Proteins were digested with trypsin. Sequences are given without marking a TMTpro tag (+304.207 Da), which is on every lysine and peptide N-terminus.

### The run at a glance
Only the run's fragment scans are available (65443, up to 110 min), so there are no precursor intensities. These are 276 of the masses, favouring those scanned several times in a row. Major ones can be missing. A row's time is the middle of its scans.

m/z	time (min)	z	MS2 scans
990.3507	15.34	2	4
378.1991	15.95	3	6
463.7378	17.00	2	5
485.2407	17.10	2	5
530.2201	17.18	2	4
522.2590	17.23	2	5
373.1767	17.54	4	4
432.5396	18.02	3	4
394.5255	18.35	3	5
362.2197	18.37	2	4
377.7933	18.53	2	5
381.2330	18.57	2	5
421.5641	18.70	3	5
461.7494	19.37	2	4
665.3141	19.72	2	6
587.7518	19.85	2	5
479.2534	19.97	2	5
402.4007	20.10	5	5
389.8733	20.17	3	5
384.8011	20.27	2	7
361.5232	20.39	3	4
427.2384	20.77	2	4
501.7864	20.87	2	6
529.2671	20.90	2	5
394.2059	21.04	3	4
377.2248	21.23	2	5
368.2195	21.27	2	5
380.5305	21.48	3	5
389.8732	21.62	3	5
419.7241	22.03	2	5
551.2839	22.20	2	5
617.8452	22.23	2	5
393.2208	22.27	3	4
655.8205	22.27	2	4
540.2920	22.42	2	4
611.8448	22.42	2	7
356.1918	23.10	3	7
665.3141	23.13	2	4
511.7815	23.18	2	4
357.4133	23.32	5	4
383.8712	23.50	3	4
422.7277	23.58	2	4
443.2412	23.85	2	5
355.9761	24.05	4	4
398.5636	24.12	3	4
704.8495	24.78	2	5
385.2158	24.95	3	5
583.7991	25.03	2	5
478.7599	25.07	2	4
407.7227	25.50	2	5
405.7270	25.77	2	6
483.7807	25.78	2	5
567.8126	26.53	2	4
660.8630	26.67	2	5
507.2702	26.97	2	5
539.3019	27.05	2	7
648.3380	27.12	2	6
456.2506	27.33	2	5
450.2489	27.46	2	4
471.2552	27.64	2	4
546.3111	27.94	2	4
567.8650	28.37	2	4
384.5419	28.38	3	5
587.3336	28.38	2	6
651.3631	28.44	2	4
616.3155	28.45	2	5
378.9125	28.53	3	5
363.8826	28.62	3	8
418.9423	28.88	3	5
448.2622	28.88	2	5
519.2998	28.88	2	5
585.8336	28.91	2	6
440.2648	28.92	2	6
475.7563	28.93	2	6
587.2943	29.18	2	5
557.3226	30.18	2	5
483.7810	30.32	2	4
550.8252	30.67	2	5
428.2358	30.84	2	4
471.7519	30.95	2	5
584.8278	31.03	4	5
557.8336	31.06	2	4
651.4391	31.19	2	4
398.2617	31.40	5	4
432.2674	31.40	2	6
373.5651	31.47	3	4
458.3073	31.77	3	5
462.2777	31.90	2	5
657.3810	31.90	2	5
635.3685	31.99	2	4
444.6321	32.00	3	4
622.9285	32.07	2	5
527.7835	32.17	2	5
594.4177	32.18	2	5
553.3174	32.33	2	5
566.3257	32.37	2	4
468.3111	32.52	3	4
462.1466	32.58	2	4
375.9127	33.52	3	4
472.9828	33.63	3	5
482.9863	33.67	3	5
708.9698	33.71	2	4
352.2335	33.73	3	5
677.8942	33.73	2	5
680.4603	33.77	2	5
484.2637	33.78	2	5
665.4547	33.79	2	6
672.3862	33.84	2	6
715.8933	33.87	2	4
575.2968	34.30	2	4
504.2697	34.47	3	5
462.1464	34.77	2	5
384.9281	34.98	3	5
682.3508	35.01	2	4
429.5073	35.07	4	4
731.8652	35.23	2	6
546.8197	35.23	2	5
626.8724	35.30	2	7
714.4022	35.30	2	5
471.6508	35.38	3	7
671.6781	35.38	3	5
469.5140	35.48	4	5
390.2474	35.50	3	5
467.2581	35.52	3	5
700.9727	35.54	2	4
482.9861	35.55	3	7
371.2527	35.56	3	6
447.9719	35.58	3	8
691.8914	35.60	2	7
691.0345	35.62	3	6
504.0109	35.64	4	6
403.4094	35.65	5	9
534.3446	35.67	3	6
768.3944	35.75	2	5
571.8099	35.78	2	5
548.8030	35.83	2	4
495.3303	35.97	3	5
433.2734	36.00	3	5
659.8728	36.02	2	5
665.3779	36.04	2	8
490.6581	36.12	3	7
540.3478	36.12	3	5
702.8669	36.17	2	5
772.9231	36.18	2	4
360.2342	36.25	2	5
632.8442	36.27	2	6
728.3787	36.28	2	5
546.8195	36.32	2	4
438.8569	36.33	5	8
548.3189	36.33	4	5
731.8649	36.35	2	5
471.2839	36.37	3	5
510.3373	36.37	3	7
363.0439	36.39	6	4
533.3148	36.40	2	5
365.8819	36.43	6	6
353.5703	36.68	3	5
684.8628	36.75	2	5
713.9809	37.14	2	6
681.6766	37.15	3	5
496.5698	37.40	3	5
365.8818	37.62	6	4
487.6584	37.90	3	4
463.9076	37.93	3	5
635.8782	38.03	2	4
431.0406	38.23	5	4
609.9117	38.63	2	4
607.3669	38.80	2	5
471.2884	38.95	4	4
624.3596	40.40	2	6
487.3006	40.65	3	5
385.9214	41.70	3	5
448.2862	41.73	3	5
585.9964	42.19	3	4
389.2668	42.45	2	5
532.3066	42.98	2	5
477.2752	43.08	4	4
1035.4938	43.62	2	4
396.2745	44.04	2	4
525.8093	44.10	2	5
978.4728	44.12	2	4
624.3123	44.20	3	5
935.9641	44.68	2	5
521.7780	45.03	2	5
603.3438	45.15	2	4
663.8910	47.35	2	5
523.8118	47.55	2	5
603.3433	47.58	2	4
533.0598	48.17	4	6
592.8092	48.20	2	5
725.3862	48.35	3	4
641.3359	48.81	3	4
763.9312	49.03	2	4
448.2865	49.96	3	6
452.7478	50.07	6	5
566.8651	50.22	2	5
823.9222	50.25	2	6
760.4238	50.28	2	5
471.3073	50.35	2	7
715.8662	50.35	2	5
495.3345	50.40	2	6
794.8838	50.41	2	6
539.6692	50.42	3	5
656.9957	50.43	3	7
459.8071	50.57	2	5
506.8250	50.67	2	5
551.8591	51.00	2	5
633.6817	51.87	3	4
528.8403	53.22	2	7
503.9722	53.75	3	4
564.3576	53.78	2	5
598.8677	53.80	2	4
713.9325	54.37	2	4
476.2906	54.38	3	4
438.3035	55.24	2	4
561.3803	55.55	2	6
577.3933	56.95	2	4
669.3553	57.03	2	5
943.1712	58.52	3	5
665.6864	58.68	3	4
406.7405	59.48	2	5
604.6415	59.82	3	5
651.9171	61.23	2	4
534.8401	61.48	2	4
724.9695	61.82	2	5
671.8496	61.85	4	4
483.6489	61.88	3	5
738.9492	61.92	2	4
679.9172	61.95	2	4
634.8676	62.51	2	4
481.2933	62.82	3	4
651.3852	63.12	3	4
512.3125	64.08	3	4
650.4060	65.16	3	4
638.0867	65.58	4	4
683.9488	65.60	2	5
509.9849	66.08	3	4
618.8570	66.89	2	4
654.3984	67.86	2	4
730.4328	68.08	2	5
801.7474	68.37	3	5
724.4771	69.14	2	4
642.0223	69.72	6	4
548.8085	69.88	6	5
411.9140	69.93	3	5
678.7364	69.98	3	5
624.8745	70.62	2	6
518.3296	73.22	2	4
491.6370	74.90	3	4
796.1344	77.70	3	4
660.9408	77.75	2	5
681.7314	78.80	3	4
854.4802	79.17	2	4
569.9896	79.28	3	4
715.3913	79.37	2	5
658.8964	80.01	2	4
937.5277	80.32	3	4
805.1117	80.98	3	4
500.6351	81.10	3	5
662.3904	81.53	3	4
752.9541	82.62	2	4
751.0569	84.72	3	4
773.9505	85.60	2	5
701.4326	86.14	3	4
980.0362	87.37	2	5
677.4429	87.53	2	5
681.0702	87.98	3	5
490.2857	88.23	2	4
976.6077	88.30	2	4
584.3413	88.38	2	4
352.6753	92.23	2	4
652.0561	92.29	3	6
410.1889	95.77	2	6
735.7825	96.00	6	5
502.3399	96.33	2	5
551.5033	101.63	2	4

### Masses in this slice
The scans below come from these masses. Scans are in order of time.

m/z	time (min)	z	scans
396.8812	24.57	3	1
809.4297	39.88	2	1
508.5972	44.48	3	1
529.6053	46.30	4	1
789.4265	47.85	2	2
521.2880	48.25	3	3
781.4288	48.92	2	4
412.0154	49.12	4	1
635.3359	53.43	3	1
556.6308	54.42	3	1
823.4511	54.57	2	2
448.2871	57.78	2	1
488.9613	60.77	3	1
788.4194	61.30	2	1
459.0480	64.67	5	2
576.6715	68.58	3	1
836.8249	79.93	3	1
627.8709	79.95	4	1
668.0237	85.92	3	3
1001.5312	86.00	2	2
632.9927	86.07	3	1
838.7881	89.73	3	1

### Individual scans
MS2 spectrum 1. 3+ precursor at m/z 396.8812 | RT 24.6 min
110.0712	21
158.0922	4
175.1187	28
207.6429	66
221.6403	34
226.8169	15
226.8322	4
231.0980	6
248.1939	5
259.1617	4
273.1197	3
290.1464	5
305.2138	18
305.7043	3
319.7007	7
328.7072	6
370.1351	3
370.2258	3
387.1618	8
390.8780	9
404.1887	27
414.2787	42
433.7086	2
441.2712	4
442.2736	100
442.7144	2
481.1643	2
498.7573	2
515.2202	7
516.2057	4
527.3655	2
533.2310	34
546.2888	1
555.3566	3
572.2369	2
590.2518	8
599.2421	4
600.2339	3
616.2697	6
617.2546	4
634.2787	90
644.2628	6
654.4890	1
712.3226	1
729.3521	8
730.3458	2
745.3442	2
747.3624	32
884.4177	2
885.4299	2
First choice: HLTENDR (99%)
Peak annotations:
* 175.1187 = y1
* 290.1464 = y2
* 404.1887 = y3
* 533.2310 = y4
* 634.2787 = y5
* 747.3624 = y6
* 442.2736 = b1
* 221.6403 = b1++
* 555.3566 = b2
* 328.7072 = b3++
* 158.0922 = y1-NH3
* 273.1197 = y2-NH3
* 387.1618 = y3-NH3
* 515.2202 = y4-H2O
* 516.2057 = y4-NH3
* 616.2697 = y5-H2O
* 617.2546 = y5-NH3
* 729.3521 = y6-H2O
* 319.7007 = b3-H2O++
* 498.7573 = b6-H2O++
* 414.2787 = a1
* 527.3655 = a2
* 390.8780 = precursor-H2O+++
* 231.0980 = internal TE
* 110.0712 = H immonium
* 305.2138 = intact tag

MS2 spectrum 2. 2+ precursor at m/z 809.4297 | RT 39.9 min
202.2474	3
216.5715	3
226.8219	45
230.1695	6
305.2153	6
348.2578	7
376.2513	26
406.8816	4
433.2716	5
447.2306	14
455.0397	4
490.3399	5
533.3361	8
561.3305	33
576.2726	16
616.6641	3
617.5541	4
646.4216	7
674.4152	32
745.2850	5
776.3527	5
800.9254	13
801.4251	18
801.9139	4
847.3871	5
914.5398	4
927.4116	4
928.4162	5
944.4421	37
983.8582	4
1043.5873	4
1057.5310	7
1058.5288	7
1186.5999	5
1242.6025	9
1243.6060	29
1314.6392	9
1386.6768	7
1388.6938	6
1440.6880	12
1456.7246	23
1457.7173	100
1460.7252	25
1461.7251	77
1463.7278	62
First choice: AGQLPAAEENGTR (99%)
Peak annotations:
* 447.2306 = y4
* 576.2726 = y5
* 776.3527 = y7
* 847.3871 = y8
* 944.4421 = y9
* 1057.5310 = y10
* 1242.6025 = y12
* 376.2513 = b1
* 433.2716 = b2
* 561.3305 = b3
* 674.4152 = b4
* 927.4116 = y9-NH3
* 348.2578 = a1
* 533.3361 = a3
* 646.4216 = a4
* 305.2153 = intact tag
* 1058.5288 = y10 isotope

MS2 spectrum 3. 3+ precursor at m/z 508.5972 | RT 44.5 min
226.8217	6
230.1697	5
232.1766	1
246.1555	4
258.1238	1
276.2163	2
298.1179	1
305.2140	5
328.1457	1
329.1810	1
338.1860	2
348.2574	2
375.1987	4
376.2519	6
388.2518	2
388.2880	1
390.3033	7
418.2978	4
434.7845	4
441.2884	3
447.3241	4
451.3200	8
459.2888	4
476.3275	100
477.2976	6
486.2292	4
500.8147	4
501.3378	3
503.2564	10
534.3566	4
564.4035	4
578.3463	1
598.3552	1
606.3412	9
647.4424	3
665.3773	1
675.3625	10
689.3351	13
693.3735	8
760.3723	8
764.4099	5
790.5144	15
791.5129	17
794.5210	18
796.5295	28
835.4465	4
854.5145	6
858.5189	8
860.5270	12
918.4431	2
First choice: ATESAAWQEAR (99%)
Peak annotations:
* 246.1555 = y2
* 375.1987 = y3
* 503.2564 = y4
* 689.3351 = y5
* 760.3723 = y6
* 918.4431 = y8
* 376.2519 = b1
* 477.2976 = b2
* 606.3412 = b3
* 693.3735 = b4
* 764.4099 = b5
* 835.4465 = b6
* 486.2292 = y4-NH3
* 459.2888 = b2-H2O
* 675.3625 = b4-H2O
* 348.2574 = a1
* 578.3463 = a3
* 665.3773 = a4
* 305.2140 = intact tag

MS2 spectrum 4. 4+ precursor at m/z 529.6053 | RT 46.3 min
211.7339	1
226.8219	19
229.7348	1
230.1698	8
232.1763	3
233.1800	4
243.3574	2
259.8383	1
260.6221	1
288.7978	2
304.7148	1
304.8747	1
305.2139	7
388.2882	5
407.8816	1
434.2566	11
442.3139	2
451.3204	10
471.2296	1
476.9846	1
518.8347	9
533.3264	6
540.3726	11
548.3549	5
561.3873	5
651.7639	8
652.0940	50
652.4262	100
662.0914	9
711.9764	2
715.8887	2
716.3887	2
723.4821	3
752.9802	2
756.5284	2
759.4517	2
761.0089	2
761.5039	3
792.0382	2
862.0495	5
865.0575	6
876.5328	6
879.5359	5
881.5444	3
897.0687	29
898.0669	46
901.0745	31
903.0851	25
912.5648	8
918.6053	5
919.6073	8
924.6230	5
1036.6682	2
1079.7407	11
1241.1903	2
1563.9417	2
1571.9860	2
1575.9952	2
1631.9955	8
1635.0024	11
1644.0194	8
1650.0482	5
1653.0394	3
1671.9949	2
First choice: EVAKPVKK (90%)
Peak annotations:
* 451.3204 = y1
* 442.3139 = y2++
* 1079.7407 = y4
* 540.3726 = y4++
* 756.5284 = y5++
* 792.0382 = y6++
* 561.3873 = y7+++
* 434.2566 = b1
* 533.3264 = b2
* 1036.6682 = b4
* 518.8347 = b4++
* 305.2139 = intact tag

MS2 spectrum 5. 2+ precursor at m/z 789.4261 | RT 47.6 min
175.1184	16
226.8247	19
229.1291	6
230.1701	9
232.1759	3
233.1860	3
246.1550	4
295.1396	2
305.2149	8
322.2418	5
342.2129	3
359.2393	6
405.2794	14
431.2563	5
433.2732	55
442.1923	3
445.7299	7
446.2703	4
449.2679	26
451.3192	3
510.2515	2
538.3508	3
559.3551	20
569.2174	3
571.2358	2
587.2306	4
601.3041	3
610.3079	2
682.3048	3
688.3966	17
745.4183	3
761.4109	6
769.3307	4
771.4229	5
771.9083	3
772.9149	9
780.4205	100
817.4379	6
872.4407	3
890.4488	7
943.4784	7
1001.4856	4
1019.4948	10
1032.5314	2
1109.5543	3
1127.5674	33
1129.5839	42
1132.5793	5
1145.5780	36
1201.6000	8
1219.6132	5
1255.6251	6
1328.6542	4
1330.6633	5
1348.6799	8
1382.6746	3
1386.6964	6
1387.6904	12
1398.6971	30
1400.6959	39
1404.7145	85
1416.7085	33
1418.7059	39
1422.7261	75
First choice: QP[Oxidation]SQEELSIAR (75%); else other (25%)
Peak annotations:
* 175.1184 = y1
* 246.1550 = y2
* 359.2393 = y3
* 446.2703 = y4
* 559.3551 = y5
* 688.3966 = y6
* 817.4379 = y7
* 1032.5314 = y9
* 1145.5780 = y10
* 433.2732 = b1
* 761.4109 = b4
* 890.4488 = b5
* 1019.4948 = b6
* 1132.5793 = b7
* 1219.6132 = b8
* 229.1291 = y2-NH3
* 342.2129 = y3-NH3
* 1127.5674 = y10-H2O
* 872.4407 = b5-H2O
* 1001.4856 = b6-H2O
* 1201.6000 = b8-H2O
* 1386.6964 = b10-NH3
* 405.2794 = a1
* 780.4205 = precursor-H2O++
* 587.2306 = internal P[Oxidation]SQEE
* 305.2149 = intact tag

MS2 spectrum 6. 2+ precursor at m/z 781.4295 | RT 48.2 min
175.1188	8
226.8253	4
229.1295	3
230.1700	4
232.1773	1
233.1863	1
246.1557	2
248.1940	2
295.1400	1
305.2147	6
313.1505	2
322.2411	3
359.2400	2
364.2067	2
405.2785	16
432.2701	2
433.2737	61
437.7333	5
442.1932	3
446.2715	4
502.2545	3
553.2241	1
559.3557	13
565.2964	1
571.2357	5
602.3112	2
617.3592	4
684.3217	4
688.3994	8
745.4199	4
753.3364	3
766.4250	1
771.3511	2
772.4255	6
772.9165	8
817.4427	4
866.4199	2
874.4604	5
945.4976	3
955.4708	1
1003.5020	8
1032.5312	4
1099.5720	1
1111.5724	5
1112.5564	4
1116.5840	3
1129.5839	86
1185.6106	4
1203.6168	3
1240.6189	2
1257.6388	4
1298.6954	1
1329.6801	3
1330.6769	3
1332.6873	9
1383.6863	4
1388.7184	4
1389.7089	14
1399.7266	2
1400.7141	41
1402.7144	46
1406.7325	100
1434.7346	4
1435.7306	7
First choice: QPSQEELSIAR (99%)
Peak annotations:
* 175.1188 = y1
* 246.1557 = y2
* 359.2400 = y3
* 446.2715 = y4
* 559.3557 = y5
* 688.3994 = y6
* 817.4427 = y7
* 945.4976 = y8
* 1032.5312 = y9
* 1129.5839 = y10
* 565.2964 = y10++
* 433.2737 = b1
* 617.3592 = b3
* 745.4199 = b4
* 874.4604 = b5
* 1003.5020 = b6
* 1116.5840 = b7
* 1203.6168 = b8
* 229.1295 = y2-NH3
* 1111.5724 = y10-H2O
* 1112.5564 = y10-NH3
* 1185.6106 = b8-H2O
* 1298.6954 = b9-H2O
* 405.2785 = a1
* 772.4255 = precursor-H2O++
* 772.9165 = precursor-NH3++
* 295.1400 = internal PSQ-H2O
* 313.1505 = internal PSQ
* 442.1932 = internal PSQE
* 571.2357 = internal PSQEE
* 684.3217 = internal PSQEEL
* 305.2147 = intact tag

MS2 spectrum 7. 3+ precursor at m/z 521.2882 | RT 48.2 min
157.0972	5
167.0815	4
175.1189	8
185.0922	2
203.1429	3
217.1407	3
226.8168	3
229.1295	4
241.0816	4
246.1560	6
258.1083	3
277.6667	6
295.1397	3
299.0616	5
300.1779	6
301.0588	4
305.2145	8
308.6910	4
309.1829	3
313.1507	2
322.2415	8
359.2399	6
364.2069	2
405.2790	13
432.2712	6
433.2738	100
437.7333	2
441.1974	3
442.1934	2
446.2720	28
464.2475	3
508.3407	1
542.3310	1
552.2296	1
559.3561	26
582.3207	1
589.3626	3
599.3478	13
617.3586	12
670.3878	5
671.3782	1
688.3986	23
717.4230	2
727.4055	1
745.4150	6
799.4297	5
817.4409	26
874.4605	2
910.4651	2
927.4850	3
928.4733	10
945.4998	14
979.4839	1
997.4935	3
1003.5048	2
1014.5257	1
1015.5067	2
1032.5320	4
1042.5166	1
Same neutral mass as scan 6, at another charge and at about the same time. The peaks in common include scan 6's y2, y3, y4, y5, y6, y7, y8 and y9.
First choice: QPSQEELSIAR (99%)
Peak annotations:
* 175.1189 = y1
* 246.1560 = y2
* 359.2399 = y3
* 446.2720 = y4
* 559.3561 = y5
* 688.3986 = y6
* 817.4409 = y7
* 945.4998 = y8
* 1032.5320 = y9
* 433.2738 = b1
* 617.3586 = b3
* 745.4150 = b4
* 874.4605 = b5
* 1003.5048 = b6
* 229.1295 = y2-NH3
* 542.3310 = y5-NH3
* 670.3878 = y6-H2O
* 671.3782 = y6-NH3
* 799.4297 = y7-H2O
* 927.4850 = y8-H2O
* 928.4733 = y8-NH3
* 464.2475 = y8-H2O++
* 1014.5257 = y9-H2O
* 1015.5067 = y9-NH3
* 599.3478 = b3-H2O
* 727.4055 = b4-H2O
* 405.2790 = a1
* 589.3626 = a3
* 717.4230 = a4
* 157.0972 = internal PS-CO
* 167.0815 = internal PS-H2O
* 185.0922 = internal PS
* 258.1083 = internal QE
* 295.1397 = internal PSQ-H2O
* 313.1507 = internal PSQ
* 442.1934 = internal PSQE
* 305.2145 = intact tag

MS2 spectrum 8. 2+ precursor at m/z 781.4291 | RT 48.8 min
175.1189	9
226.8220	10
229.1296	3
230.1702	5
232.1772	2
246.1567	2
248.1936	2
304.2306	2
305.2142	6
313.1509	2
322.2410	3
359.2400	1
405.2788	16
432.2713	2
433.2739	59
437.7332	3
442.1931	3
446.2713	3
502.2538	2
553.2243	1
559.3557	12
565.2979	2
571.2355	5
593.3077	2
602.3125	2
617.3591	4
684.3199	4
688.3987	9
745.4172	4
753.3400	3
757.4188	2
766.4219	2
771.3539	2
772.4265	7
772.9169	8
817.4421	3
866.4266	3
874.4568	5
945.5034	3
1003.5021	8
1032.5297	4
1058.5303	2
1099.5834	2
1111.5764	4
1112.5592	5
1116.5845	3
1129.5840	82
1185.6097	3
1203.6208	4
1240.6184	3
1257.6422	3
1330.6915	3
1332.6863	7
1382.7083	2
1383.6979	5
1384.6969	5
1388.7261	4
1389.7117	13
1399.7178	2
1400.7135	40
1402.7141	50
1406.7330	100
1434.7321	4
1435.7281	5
The same precursor as scan 6. Recurring here: that scan's y4, y5, y6, y7, y8, y9, y10 and y10++.
First choice: QPSQEELSIAR (99%)
Peak annotations:
* 175.1189 = y1
* 246.1567 = y2
* 359.2400 = y3
* 446.2713 = y4
* 559.3557 = y5
* 688.3987 = y6
* 817.4421 = y7
* 945.5034 = y8
* 1032.5297 = y9
* 1129.5840 = y10
* 565.2979 = y10++
* 433.2739 = b1
* 617.3591 = b3
* 745.4172 = b4
* 874.4568 = b5
* 1003.5021 = b6
* 1116.5845 = b7
* 1203.6208 = b8
* 229.1296 = y2-NH3
* 1111.5764 = y10-H2O
* 1112.5592 = y10-NH3
* 1185.6097 = b8-H2O
* 405.2788 = a1
* 772.4265 = precursor-H2O++
* 772.9169 = precursor-NH3++
* 313.1509 = internal PSQ
* 442.1931 = internal PSQE
* 571.2355 = internal PSQEE
* 684.3199 = internal PSQEEL
* 305.2142 = intact tag

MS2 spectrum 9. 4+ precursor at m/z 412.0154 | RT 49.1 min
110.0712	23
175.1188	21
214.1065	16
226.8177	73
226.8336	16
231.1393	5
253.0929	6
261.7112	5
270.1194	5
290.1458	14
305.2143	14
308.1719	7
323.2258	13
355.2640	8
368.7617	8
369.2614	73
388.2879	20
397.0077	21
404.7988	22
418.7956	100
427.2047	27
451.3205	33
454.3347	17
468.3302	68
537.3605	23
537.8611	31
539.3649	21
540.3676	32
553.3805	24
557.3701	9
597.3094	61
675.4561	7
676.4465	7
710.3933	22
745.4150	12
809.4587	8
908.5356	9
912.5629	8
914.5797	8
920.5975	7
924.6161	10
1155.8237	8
First choice: KVVIGLHDR (99%)
Peak annotations:
* 175.1188 = y1
* 290.1458 = y2
* 427.2047 = y3
* 214.1065 = y3++
* 597.3094 = y5
* 710.3933 = y6
* 809.4587 = y7
* 908.5356 = y8
* 369.2614 = b1++
* 418.7956 = b2++
* 468.3302 = b3++
* 553.3805 = b5++
* 253.0929 = internal HD
* 308.1719 = internal GLH
* 110.0712 = H immonium
* 305.2143 = intact tag

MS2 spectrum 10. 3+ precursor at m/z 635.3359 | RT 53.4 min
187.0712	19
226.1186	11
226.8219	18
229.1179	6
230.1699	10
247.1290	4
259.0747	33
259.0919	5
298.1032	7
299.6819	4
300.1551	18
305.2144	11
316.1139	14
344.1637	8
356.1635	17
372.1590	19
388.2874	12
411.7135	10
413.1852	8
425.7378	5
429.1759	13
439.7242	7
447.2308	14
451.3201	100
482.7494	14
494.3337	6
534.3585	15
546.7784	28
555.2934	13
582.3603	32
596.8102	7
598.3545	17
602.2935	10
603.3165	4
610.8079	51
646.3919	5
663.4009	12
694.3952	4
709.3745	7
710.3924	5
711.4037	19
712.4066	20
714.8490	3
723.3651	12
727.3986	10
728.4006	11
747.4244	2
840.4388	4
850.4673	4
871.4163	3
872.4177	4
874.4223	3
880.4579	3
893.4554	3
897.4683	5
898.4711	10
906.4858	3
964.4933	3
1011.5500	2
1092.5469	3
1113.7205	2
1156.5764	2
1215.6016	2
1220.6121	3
First choice: EHNHAAQQPQVLDI (99%)
Peak annotations:
* 247.1290 = y2
* 1011.5500 = y9
* 411.7135 = b4++
* 893.4554 = b5
* 447.2308 = b5++
* 964.4933 = b6
* 482.7494 = b6++
* 1092.5469 = b7
* 546.7784 = b7++
* 1220.6121 = b8
* 610.8079 = b8++
* 723.3651 = b10++
* 229.1179 = y2-H2O
* 602.2935 = b8-NH3++
* 714.8490 = b10-NH3++
* 305.2144 = intact tag

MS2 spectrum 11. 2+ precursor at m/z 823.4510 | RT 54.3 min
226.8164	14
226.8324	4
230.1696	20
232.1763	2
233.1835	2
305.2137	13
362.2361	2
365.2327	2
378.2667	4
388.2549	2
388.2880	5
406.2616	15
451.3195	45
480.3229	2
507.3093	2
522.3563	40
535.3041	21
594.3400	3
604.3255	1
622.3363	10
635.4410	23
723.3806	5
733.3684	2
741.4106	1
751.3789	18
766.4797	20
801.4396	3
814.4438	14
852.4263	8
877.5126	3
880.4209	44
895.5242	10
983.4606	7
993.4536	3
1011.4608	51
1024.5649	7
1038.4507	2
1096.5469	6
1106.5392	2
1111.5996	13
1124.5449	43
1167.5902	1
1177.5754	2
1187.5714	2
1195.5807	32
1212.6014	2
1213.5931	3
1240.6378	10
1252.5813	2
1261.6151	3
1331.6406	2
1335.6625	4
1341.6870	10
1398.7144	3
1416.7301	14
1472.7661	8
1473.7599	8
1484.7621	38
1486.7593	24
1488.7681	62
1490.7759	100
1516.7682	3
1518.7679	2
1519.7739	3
First choice: TESEEMLAK (99%)
Peak annotations:
* 451.3195 = y1
* 522.3563 = y2
* 635.4410 = y3
* 766.4797 = y4
* 895.5242 = y5
* 1024.5649 = y6
* 1111.5996 = y7
* 1240.6378 = y8
* 406.2616 = b1
* 535.3041 = b2
* 622.3363 = b3
* 751.3789 = b4
* 880.4209 = b5
* 1011.4608 = b6
* 1124.5449 = b7
* 1195.5807 = b8
* 877.5126 = y5-H2O
* 604.3255 = b3-H2O
* 733.3684 = b4-H2O
* 993.4536 = b6-H2O
* 1106.5392 = b7-H2O
* 1177.5754 = b8-H2O
* 378.2667 = a1
* 507.3093 = a2
* 594.3400 = a3
* 723.3806 = a4
* 852.4263 = a5
* 983.4606 = a6
* 1096.5469 = a7
* 1167.5902 = a8
* 814.4438 = precursor-H2O++
* 305.2137 = intact tag

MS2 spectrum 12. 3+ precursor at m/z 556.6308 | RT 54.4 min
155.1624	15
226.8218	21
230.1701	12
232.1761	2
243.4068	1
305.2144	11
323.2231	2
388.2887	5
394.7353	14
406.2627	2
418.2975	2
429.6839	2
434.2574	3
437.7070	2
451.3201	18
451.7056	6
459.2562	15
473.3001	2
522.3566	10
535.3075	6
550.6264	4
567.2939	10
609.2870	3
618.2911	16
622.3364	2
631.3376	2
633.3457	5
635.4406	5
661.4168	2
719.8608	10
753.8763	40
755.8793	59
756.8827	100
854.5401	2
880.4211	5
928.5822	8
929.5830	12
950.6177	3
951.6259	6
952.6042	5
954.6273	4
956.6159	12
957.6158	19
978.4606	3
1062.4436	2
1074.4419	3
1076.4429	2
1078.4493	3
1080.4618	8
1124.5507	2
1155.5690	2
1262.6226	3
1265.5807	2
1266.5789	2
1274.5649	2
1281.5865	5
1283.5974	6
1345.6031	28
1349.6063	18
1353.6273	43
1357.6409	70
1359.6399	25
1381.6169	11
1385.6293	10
First choice: no reliable match

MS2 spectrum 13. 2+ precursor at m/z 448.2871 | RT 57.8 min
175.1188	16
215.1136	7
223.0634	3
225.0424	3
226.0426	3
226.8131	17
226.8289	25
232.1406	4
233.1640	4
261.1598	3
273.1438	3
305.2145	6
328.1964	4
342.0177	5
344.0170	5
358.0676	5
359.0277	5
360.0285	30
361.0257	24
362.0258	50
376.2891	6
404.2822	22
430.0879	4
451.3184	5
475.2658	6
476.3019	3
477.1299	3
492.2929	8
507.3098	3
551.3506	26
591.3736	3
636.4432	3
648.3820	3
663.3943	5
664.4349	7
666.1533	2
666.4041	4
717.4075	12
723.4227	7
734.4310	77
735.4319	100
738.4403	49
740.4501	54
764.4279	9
First choice: not identified

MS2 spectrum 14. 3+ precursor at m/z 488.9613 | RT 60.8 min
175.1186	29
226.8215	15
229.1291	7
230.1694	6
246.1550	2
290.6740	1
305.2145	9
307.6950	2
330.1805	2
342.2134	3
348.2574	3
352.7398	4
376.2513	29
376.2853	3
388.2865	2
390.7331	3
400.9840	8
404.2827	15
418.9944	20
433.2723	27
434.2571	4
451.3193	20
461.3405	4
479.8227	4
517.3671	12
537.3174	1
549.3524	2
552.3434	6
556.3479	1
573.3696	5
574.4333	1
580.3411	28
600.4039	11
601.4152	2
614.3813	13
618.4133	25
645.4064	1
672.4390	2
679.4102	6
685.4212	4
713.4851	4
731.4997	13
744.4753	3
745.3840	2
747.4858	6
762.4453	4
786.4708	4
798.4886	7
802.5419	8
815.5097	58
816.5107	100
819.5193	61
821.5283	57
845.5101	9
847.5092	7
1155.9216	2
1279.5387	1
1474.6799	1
First choice: QFVTAYK (99%)
Peak annotations:
* 451.3193 = y1
* 614.3813 = y2
* 307.6950 = y2++
* 685.4212 = y3
* 786.4708 = y4
* 433.2723 = b1
* 580.3411 = b2
* 679.4102 = b3
* 762.4453 = b4-H2O
* 552.3434 = a2
* 305.2145 = intact tag

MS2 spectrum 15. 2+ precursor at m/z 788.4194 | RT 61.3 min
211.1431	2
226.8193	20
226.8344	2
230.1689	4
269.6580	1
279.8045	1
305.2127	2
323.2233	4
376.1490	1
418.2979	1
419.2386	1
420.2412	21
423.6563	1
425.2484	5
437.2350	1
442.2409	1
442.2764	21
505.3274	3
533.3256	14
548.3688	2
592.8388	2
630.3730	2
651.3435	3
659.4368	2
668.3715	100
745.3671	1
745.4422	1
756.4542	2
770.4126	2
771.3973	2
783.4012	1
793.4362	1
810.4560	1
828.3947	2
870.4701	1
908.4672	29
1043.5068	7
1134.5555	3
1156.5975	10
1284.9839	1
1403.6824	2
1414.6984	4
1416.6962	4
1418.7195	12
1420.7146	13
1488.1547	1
First choice: DIPYDPEPIGR (99%)
Peak annotations:
* 442.2764 = y4
* 668.3715 = y6
* 783.4012 = y7
* 1043.5068 = y9
* 1156.5975 = y10
* 420.2412 = b1
* 533.3256 = b2
* 630.3730 = b3
* 793.4362 = b4
* 908.4672 = b5
* 1134.5555 = b7
* 425.2484 = y4-NH3
* 651.3435 = y6-NH3
* 505.3274 = a2
* 211.1431 = internal IP
* 376.1490 = internal PYD
* 305.2127 = intact tag

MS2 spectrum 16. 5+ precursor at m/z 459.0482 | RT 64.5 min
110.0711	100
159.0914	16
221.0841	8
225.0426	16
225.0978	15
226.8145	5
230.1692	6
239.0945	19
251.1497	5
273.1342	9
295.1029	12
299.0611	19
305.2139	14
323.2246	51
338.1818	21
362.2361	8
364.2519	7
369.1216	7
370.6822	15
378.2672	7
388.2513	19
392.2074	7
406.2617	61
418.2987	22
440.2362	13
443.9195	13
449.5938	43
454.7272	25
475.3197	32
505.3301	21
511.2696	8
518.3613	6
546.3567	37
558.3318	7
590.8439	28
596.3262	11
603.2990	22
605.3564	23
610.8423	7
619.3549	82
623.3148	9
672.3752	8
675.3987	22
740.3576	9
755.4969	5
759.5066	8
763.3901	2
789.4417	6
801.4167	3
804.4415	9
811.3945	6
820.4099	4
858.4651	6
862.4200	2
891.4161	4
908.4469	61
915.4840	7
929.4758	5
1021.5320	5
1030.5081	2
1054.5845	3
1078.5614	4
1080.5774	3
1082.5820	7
First choice: TVQNWLSHLPAHYHQR (99%)
Peak annotations:
* 440.2362 = y3
* 603.2990 = y4
* 740.3576 = y5
* 370.6822 = y5++
* 811.3945 = y6
* 908.4469 = y7
* 454.7272 = y7++
* 1021.5320 = y8
* 511.2696 = y8++
* 623.3148 = y10++
* 406.2617 = b1
* 505.3301 = b2
* 891.4161 = y7-NH3
* 378.2672 = a1
* 338.1818 = internal LSH
* 110.0711 = H immonium
* 159.0914 = W immonium
* 305.2139 = intact tag

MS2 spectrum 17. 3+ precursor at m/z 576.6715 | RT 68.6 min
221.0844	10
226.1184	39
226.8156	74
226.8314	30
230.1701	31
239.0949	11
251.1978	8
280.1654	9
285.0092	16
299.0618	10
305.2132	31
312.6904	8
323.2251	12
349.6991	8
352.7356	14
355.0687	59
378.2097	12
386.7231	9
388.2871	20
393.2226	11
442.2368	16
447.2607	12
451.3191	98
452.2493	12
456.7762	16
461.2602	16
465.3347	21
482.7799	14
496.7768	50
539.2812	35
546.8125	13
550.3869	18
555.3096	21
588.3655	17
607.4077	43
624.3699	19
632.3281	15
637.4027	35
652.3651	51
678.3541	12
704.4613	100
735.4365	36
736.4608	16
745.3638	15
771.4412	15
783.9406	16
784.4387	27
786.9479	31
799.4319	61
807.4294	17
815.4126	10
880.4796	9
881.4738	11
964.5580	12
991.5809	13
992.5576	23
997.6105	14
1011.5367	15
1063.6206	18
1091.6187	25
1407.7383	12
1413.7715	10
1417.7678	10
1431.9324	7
First choice: M[Oxidation]SLFPQPGVK (99%)
Peak annotations:
* 451.3191 = y1
* 550.3869 = y2
* 607.4077 = y3
* 704.4613 = y4
* 352.7356 = y4++
* 452.2493 = b1
* 539.2812 = b2
* 652.3651 = b3
* 799.4319 = b4
* 456.7762 = y6-NH3++
* 588.3655 = b3-CH4SO
* 735.4365 = b4-CH4SO
* 624.3699 = a3
* 771.4412 = a4
* 305.2132 = intact tag

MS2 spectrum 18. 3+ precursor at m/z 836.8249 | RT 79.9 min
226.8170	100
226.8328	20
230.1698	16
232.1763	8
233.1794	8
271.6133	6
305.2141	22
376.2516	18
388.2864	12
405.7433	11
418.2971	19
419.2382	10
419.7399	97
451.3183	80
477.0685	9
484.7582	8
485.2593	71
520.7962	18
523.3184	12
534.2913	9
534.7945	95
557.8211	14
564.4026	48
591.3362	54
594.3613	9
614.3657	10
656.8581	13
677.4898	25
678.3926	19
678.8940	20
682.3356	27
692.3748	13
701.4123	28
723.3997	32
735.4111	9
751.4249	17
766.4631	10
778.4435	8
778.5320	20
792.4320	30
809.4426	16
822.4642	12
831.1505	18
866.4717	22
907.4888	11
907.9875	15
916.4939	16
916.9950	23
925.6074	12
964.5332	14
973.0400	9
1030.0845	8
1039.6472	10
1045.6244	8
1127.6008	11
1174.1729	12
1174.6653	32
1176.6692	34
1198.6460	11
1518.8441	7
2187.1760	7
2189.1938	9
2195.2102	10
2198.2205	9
First choice: DFDKLQNNFTIIK (99%)
Peak annotations:
* 451.3183 = y1
* 564.4026 = y2
* 677.4898 = y3
* 778.5320 = y4
* 925.6074 = y5
* 1039.6472 = y6
* 682.3356 = b3
* 557.8211 = b4++
* 614.3657 = b5++
* 678.3926 = b6++
* 735.4111 = b7++
* 792.4320 = b8++
* 916.4939 = b10++
* 973.0400 = b11++
* 907.4888 = b10-H2O++
* 907.9875 = b10-NH3++
* 964.5332 = b11-NH3++
* 831.1505 = precursor-NH3+++
* 305.2141 = intact tag
* 678.8940 = b6++ isotope
* 916.9950 = b10++ isotope

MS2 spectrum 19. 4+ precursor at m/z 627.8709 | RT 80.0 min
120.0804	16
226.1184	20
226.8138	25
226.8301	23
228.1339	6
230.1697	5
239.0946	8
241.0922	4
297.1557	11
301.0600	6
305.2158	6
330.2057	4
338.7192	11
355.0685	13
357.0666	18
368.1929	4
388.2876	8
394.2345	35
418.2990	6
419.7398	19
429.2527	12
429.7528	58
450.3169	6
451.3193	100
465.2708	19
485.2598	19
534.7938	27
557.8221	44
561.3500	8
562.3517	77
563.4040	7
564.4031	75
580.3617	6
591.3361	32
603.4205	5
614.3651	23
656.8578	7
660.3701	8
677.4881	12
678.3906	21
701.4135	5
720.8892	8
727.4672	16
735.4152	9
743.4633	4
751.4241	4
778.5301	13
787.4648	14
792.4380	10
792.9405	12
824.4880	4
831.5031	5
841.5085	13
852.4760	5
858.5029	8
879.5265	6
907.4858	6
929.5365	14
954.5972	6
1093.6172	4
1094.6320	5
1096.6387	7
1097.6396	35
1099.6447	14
The same neutral mass as scan 18, in a different charge state and at about the same time. The peaks in common include scan 18's b5++, b6++, b7++, b8++, y1, y2, y3 and y4.
First choice: DFDKLQNNFTIIK (99%)
Peak annotations:
* 451.3193 = y1
* 564.4031 = y2
* 677.4881 = y3
* 778.5301 = y4
* 557.8221 = b4++
* 614.3651 = b5++
* 678.3906 = b6++
* 735.4152 = b7++
* 792.4380 = b8++
* 907.4858 = b10-H2O++
* 120.0804 = F immonium
* 305.2158 = intact tag
* 792.9405 = b8++ isotope
Probable second peptide in the scan: SGLPQAALNYIK [z=3] - b3 562.3517, y3 727.4672, b5 787.4648, y4 841.5085, b6 858.5029, b7 929.5365, y5 954.5972

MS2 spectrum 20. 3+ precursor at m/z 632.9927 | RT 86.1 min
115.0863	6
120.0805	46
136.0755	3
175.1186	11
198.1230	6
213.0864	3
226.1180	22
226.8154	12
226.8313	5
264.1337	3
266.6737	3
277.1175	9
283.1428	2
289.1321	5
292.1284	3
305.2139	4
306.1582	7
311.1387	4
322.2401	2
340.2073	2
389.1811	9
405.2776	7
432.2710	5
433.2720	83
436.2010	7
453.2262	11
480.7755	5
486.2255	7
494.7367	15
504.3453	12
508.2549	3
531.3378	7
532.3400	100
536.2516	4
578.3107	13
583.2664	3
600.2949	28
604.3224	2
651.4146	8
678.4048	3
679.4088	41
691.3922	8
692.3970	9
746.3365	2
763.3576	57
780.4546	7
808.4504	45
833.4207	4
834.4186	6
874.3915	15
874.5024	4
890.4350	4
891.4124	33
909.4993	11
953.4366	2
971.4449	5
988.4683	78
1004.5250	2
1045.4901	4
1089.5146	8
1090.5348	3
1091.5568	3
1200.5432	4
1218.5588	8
First choice: QVFETPQYFFMR (99%)
Peak annotations:
* 175.1186 = y1
* 306.1582 = y2
* 453.2262 = y3
* 600.2949 = y4
* 763.3576 = y5
* 891.4124 = y6
* 988.4683 = y7
* 494.7367 = y7++
* 1089.5146 = y8
* 1218.5588 = y9
* 433.2720 = b1
* 532.3400 = b2
* 679.4088 = b3
* 808.4504 = b4
* 909.4993 = b5
* 289.1321 = y2-NH3
* 436.2010 = y3-NH3
* 583.2664 = y4-NH3
* 746.3365 = y5-NH3
* 874.3915 = y6-NH3
* 971.4449 = y7-NH3
* 486.2255 = y7-NH3++
* 536.2516 = y8-H2O++
* 1200.5432 = y9-H2O
* 405.2776 = a1
* 504.3453 = a2
* 651.4146 = a3
* 780.4546 = a4
* 198.1230 = internal PQ-CO
* 226.1180 = internal PQ
* 264.1337 = internal QY-CO
* 277.1175 = internal FE
* 283.1428 = internal YF-CO
* 292.1284 = internal QY
* 311.1387 = internal YF
* 389.1811 = internal PQY
* 120.0805 = F immonium
* 136.0755 = Y immonium
* 305.2139 = intact tag

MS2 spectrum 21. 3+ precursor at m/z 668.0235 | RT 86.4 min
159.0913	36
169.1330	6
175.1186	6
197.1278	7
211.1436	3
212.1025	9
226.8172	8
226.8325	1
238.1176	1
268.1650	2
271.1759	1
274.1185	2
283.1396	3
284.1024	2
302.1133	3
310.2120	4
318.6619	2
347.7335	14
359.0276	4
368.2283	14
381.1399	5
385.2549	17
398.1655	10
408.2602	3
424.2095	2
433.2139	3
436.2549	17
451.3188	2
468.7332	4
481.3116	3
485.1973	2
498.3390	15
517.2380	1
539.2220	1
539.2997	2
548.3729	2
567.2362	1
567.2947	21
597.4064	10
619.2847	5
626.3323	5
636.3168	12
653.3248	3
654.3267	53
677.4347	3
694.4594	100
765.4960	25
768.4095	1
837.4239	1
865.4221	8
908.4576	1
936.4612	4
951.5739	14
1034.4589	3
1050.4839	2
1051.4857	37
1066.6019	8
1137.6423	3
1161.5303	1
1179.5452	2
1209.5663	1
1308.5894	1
First choice: MMSPNADWAPVLPIR (99%)
Peak annotations:
* 175.1186 = y1
* 385.2549 = y3
* 498.3390 = y4
* 597.4064 = y5
* 694.4594 = y6
* 347.7335 = y6++
* 765.4960 = y7
* 951.5739 = y8
* 1066.6019 = y9
* 1137.6423 = y10
* 436.2549 = b1
* 567.2947 = b2
* 654.3267 = b3
* 865.4221 = b5
* 936.4612 = b6
* 1051.4857 = b7
* 1308.5894 = b9
* 271.1759 = y2-NH3
* 368.2283 = y3-NH3
* 481.3116 = y4-NH3
* 677.4347 = y6-NH3
* 636.3168 = b3-H2O
* 1034.4589 = b7-NH3
* 408.2602 = a1
* 539.2997 = a2
* 626.3323 = a3
* 837.4239 = a5
* 908.4576 = a6
* 169.1330 = internal PV-CO
* 197.1278 = internal PV
* 211.1436 = internal LP
* 212.1025 = internal PN
* 268.1650 = internal APV
* 274.1185 = internal DW-CO
* 283.1396 = internal PNA
* 302.1133 = internal DW
* 310.2120 = internal PVL
* 398.1655 = internal PNAD
* 159.0913 = W immonium

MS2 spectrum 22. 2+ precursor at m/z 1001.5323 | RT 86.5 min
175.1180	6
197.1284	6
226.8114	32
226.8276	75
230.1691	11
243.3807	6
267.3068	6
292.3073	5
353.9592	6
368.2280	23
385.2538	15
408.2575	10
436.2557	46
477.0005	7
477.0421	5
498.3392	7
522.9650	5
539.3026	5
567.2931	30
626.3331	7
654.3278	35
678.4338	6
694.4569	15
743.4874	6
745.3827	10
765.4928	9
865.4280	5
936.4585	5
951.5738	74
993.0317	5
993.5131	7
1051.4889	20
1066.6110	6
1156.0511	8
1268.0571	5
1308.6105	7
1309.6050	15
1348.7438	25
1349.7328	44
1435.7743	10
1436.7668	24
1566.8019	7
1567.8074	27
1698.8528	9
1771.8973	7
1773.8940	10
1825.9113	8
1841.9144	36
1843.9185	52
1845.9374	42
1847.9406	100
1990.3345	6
Same neutral mass as scan 21, at another charge and at about the same time. Shared peaks include scan 21's b9, y1, y3, y4, y6, y7, y8 and y9.
First choice: MMSPNADWAPVLPIR (99%)
Peak annotations:
* 175.1180 = y1
* 385.2538 = y3
* 498.3392 = y4
* 694.4569 = y6
* 765.4928 = y7
* 951.5738 = y8
* 1066.6110 = y9
* 1348.7438 = y12
* 1435.7743 = y13
* 1566.8019 = y14
* 436.2557 = b1
* 567.2931 = b2
* 654.3278 = b3
* 865.4280 = b5
* 936.4585 = b6
* 1051.4889 = b7
* 1308.6105 = b9
* 368.2280 = y3-NH3
* 408.2575 = a1
* 539.3026 = a2
* 626.3331 = a3
* 993.0317 = precursor-NH3++

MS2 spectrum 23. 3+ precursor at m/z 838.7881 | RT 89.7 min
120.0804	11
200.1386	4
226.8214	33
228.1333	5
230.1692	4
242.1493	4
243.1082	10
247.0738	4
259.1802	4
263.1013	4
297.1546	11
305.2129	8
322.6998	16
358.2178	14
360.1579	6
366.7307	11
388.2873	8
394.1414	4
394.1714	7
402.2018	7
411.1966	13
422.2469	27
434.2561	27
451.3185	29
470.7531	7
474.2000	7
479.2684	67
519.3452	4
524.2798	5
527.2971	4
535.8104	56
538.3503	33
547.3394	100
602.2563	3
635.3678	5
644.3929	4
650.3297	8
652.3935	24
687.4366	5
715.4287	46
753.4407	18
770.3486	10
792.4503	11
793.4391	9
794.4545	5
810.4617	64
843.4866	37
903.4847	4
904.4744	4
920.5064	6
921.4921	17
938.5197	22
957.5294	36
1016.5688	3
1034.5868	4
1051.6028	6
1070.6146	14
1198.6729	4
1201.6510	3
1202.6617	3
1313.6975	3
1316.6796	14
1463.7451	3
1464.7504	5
First choice: ELPAQNLMDFLQGTNSK (99%)
Peak annotations:
* 451.3185 = y1
* 538.3503 = y2
* 652.3935 = y3
* 753.4407 = y4
* 810.4617 = y5
* 938.5197 = y6
* 1051.6028 = y7
* 1198.6729 = y8
* 1313.6975 = y9
* 434.2561 = b1
* 547.3394 = b2
* 644.3929 = b3
* 715.4287 = b4
* 843.4866 = b5
* 957.5294 = b6
* 1070.6146 = b7
* 1201.6510 = b8
* 1316.6796 = b9
* 1463.7451 = b10
* 635.3678 = y3-NH3
* 792.4503 = y5-H2O
* 793.4391 = y5-NH3
* 920.5064 = y6-H2O
* 921.4921 = y6-NH3
* 519.3452 = a2
* 687.4366 = a4
* 200.1386 = internal NL-CO
* 228.1333 = internal NL
* 242.1493 = internal LQ
* 243.1082 = internal QN
* 247.0738 = internal MD
* 263.1013 = internal DF
* 297.1546 = internal PAQ
* 360.1579 = internal LMD
* 394.1414 = internal MDF
* 411.1966 = internal PAQN
* 474.2000 = internal NLMD
* 524.2798 = internal PAQNL
* 120.0804 = F immonium
* 305.2129 = intact tag
* 1202.6617 = b8 isotope
* 1464.7504 = b10 isotope

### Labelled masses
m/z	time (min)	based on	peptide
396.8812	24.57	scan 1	HLTENDR
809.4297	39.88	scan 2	AGQLPAAEENGTR
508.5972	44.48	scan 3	ATESAAWQEAR
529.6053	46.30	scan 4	EVAKPVKK
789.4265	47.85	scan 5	QP[Oxidation]SQEELSIAR (uncertain)
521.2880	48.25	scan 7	QPSQEELSIAR
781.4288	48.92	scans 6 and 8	QPSQEELSIAR
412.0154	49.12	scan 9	KVVIGLHDR
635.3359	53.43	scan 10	EHNHAAQQPQVLDI
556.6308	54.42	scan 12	unknown
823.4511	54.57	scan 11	TESEEMLAK
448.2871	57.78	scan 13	unknown
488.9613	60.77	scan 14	QFVTAYK
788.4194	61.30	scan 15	DIPYDPEPIGR
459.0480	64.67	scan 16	TVQNWLSHLPAHYHQR
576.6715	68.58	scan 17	M[Oxidation]SLFPQPGVK
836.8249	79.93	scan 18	DFDKLQNNFTIIK
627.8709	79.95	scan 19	DFDKLQNNFTIIK
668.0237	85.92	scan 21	MMSPNADWAPVLPIR
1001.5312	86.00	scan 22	MMSPNADWAPVLPIR
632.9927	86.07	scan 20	QVFETPQYFFMR
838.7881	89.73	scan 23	ELPAQNLMDFLQGTNSK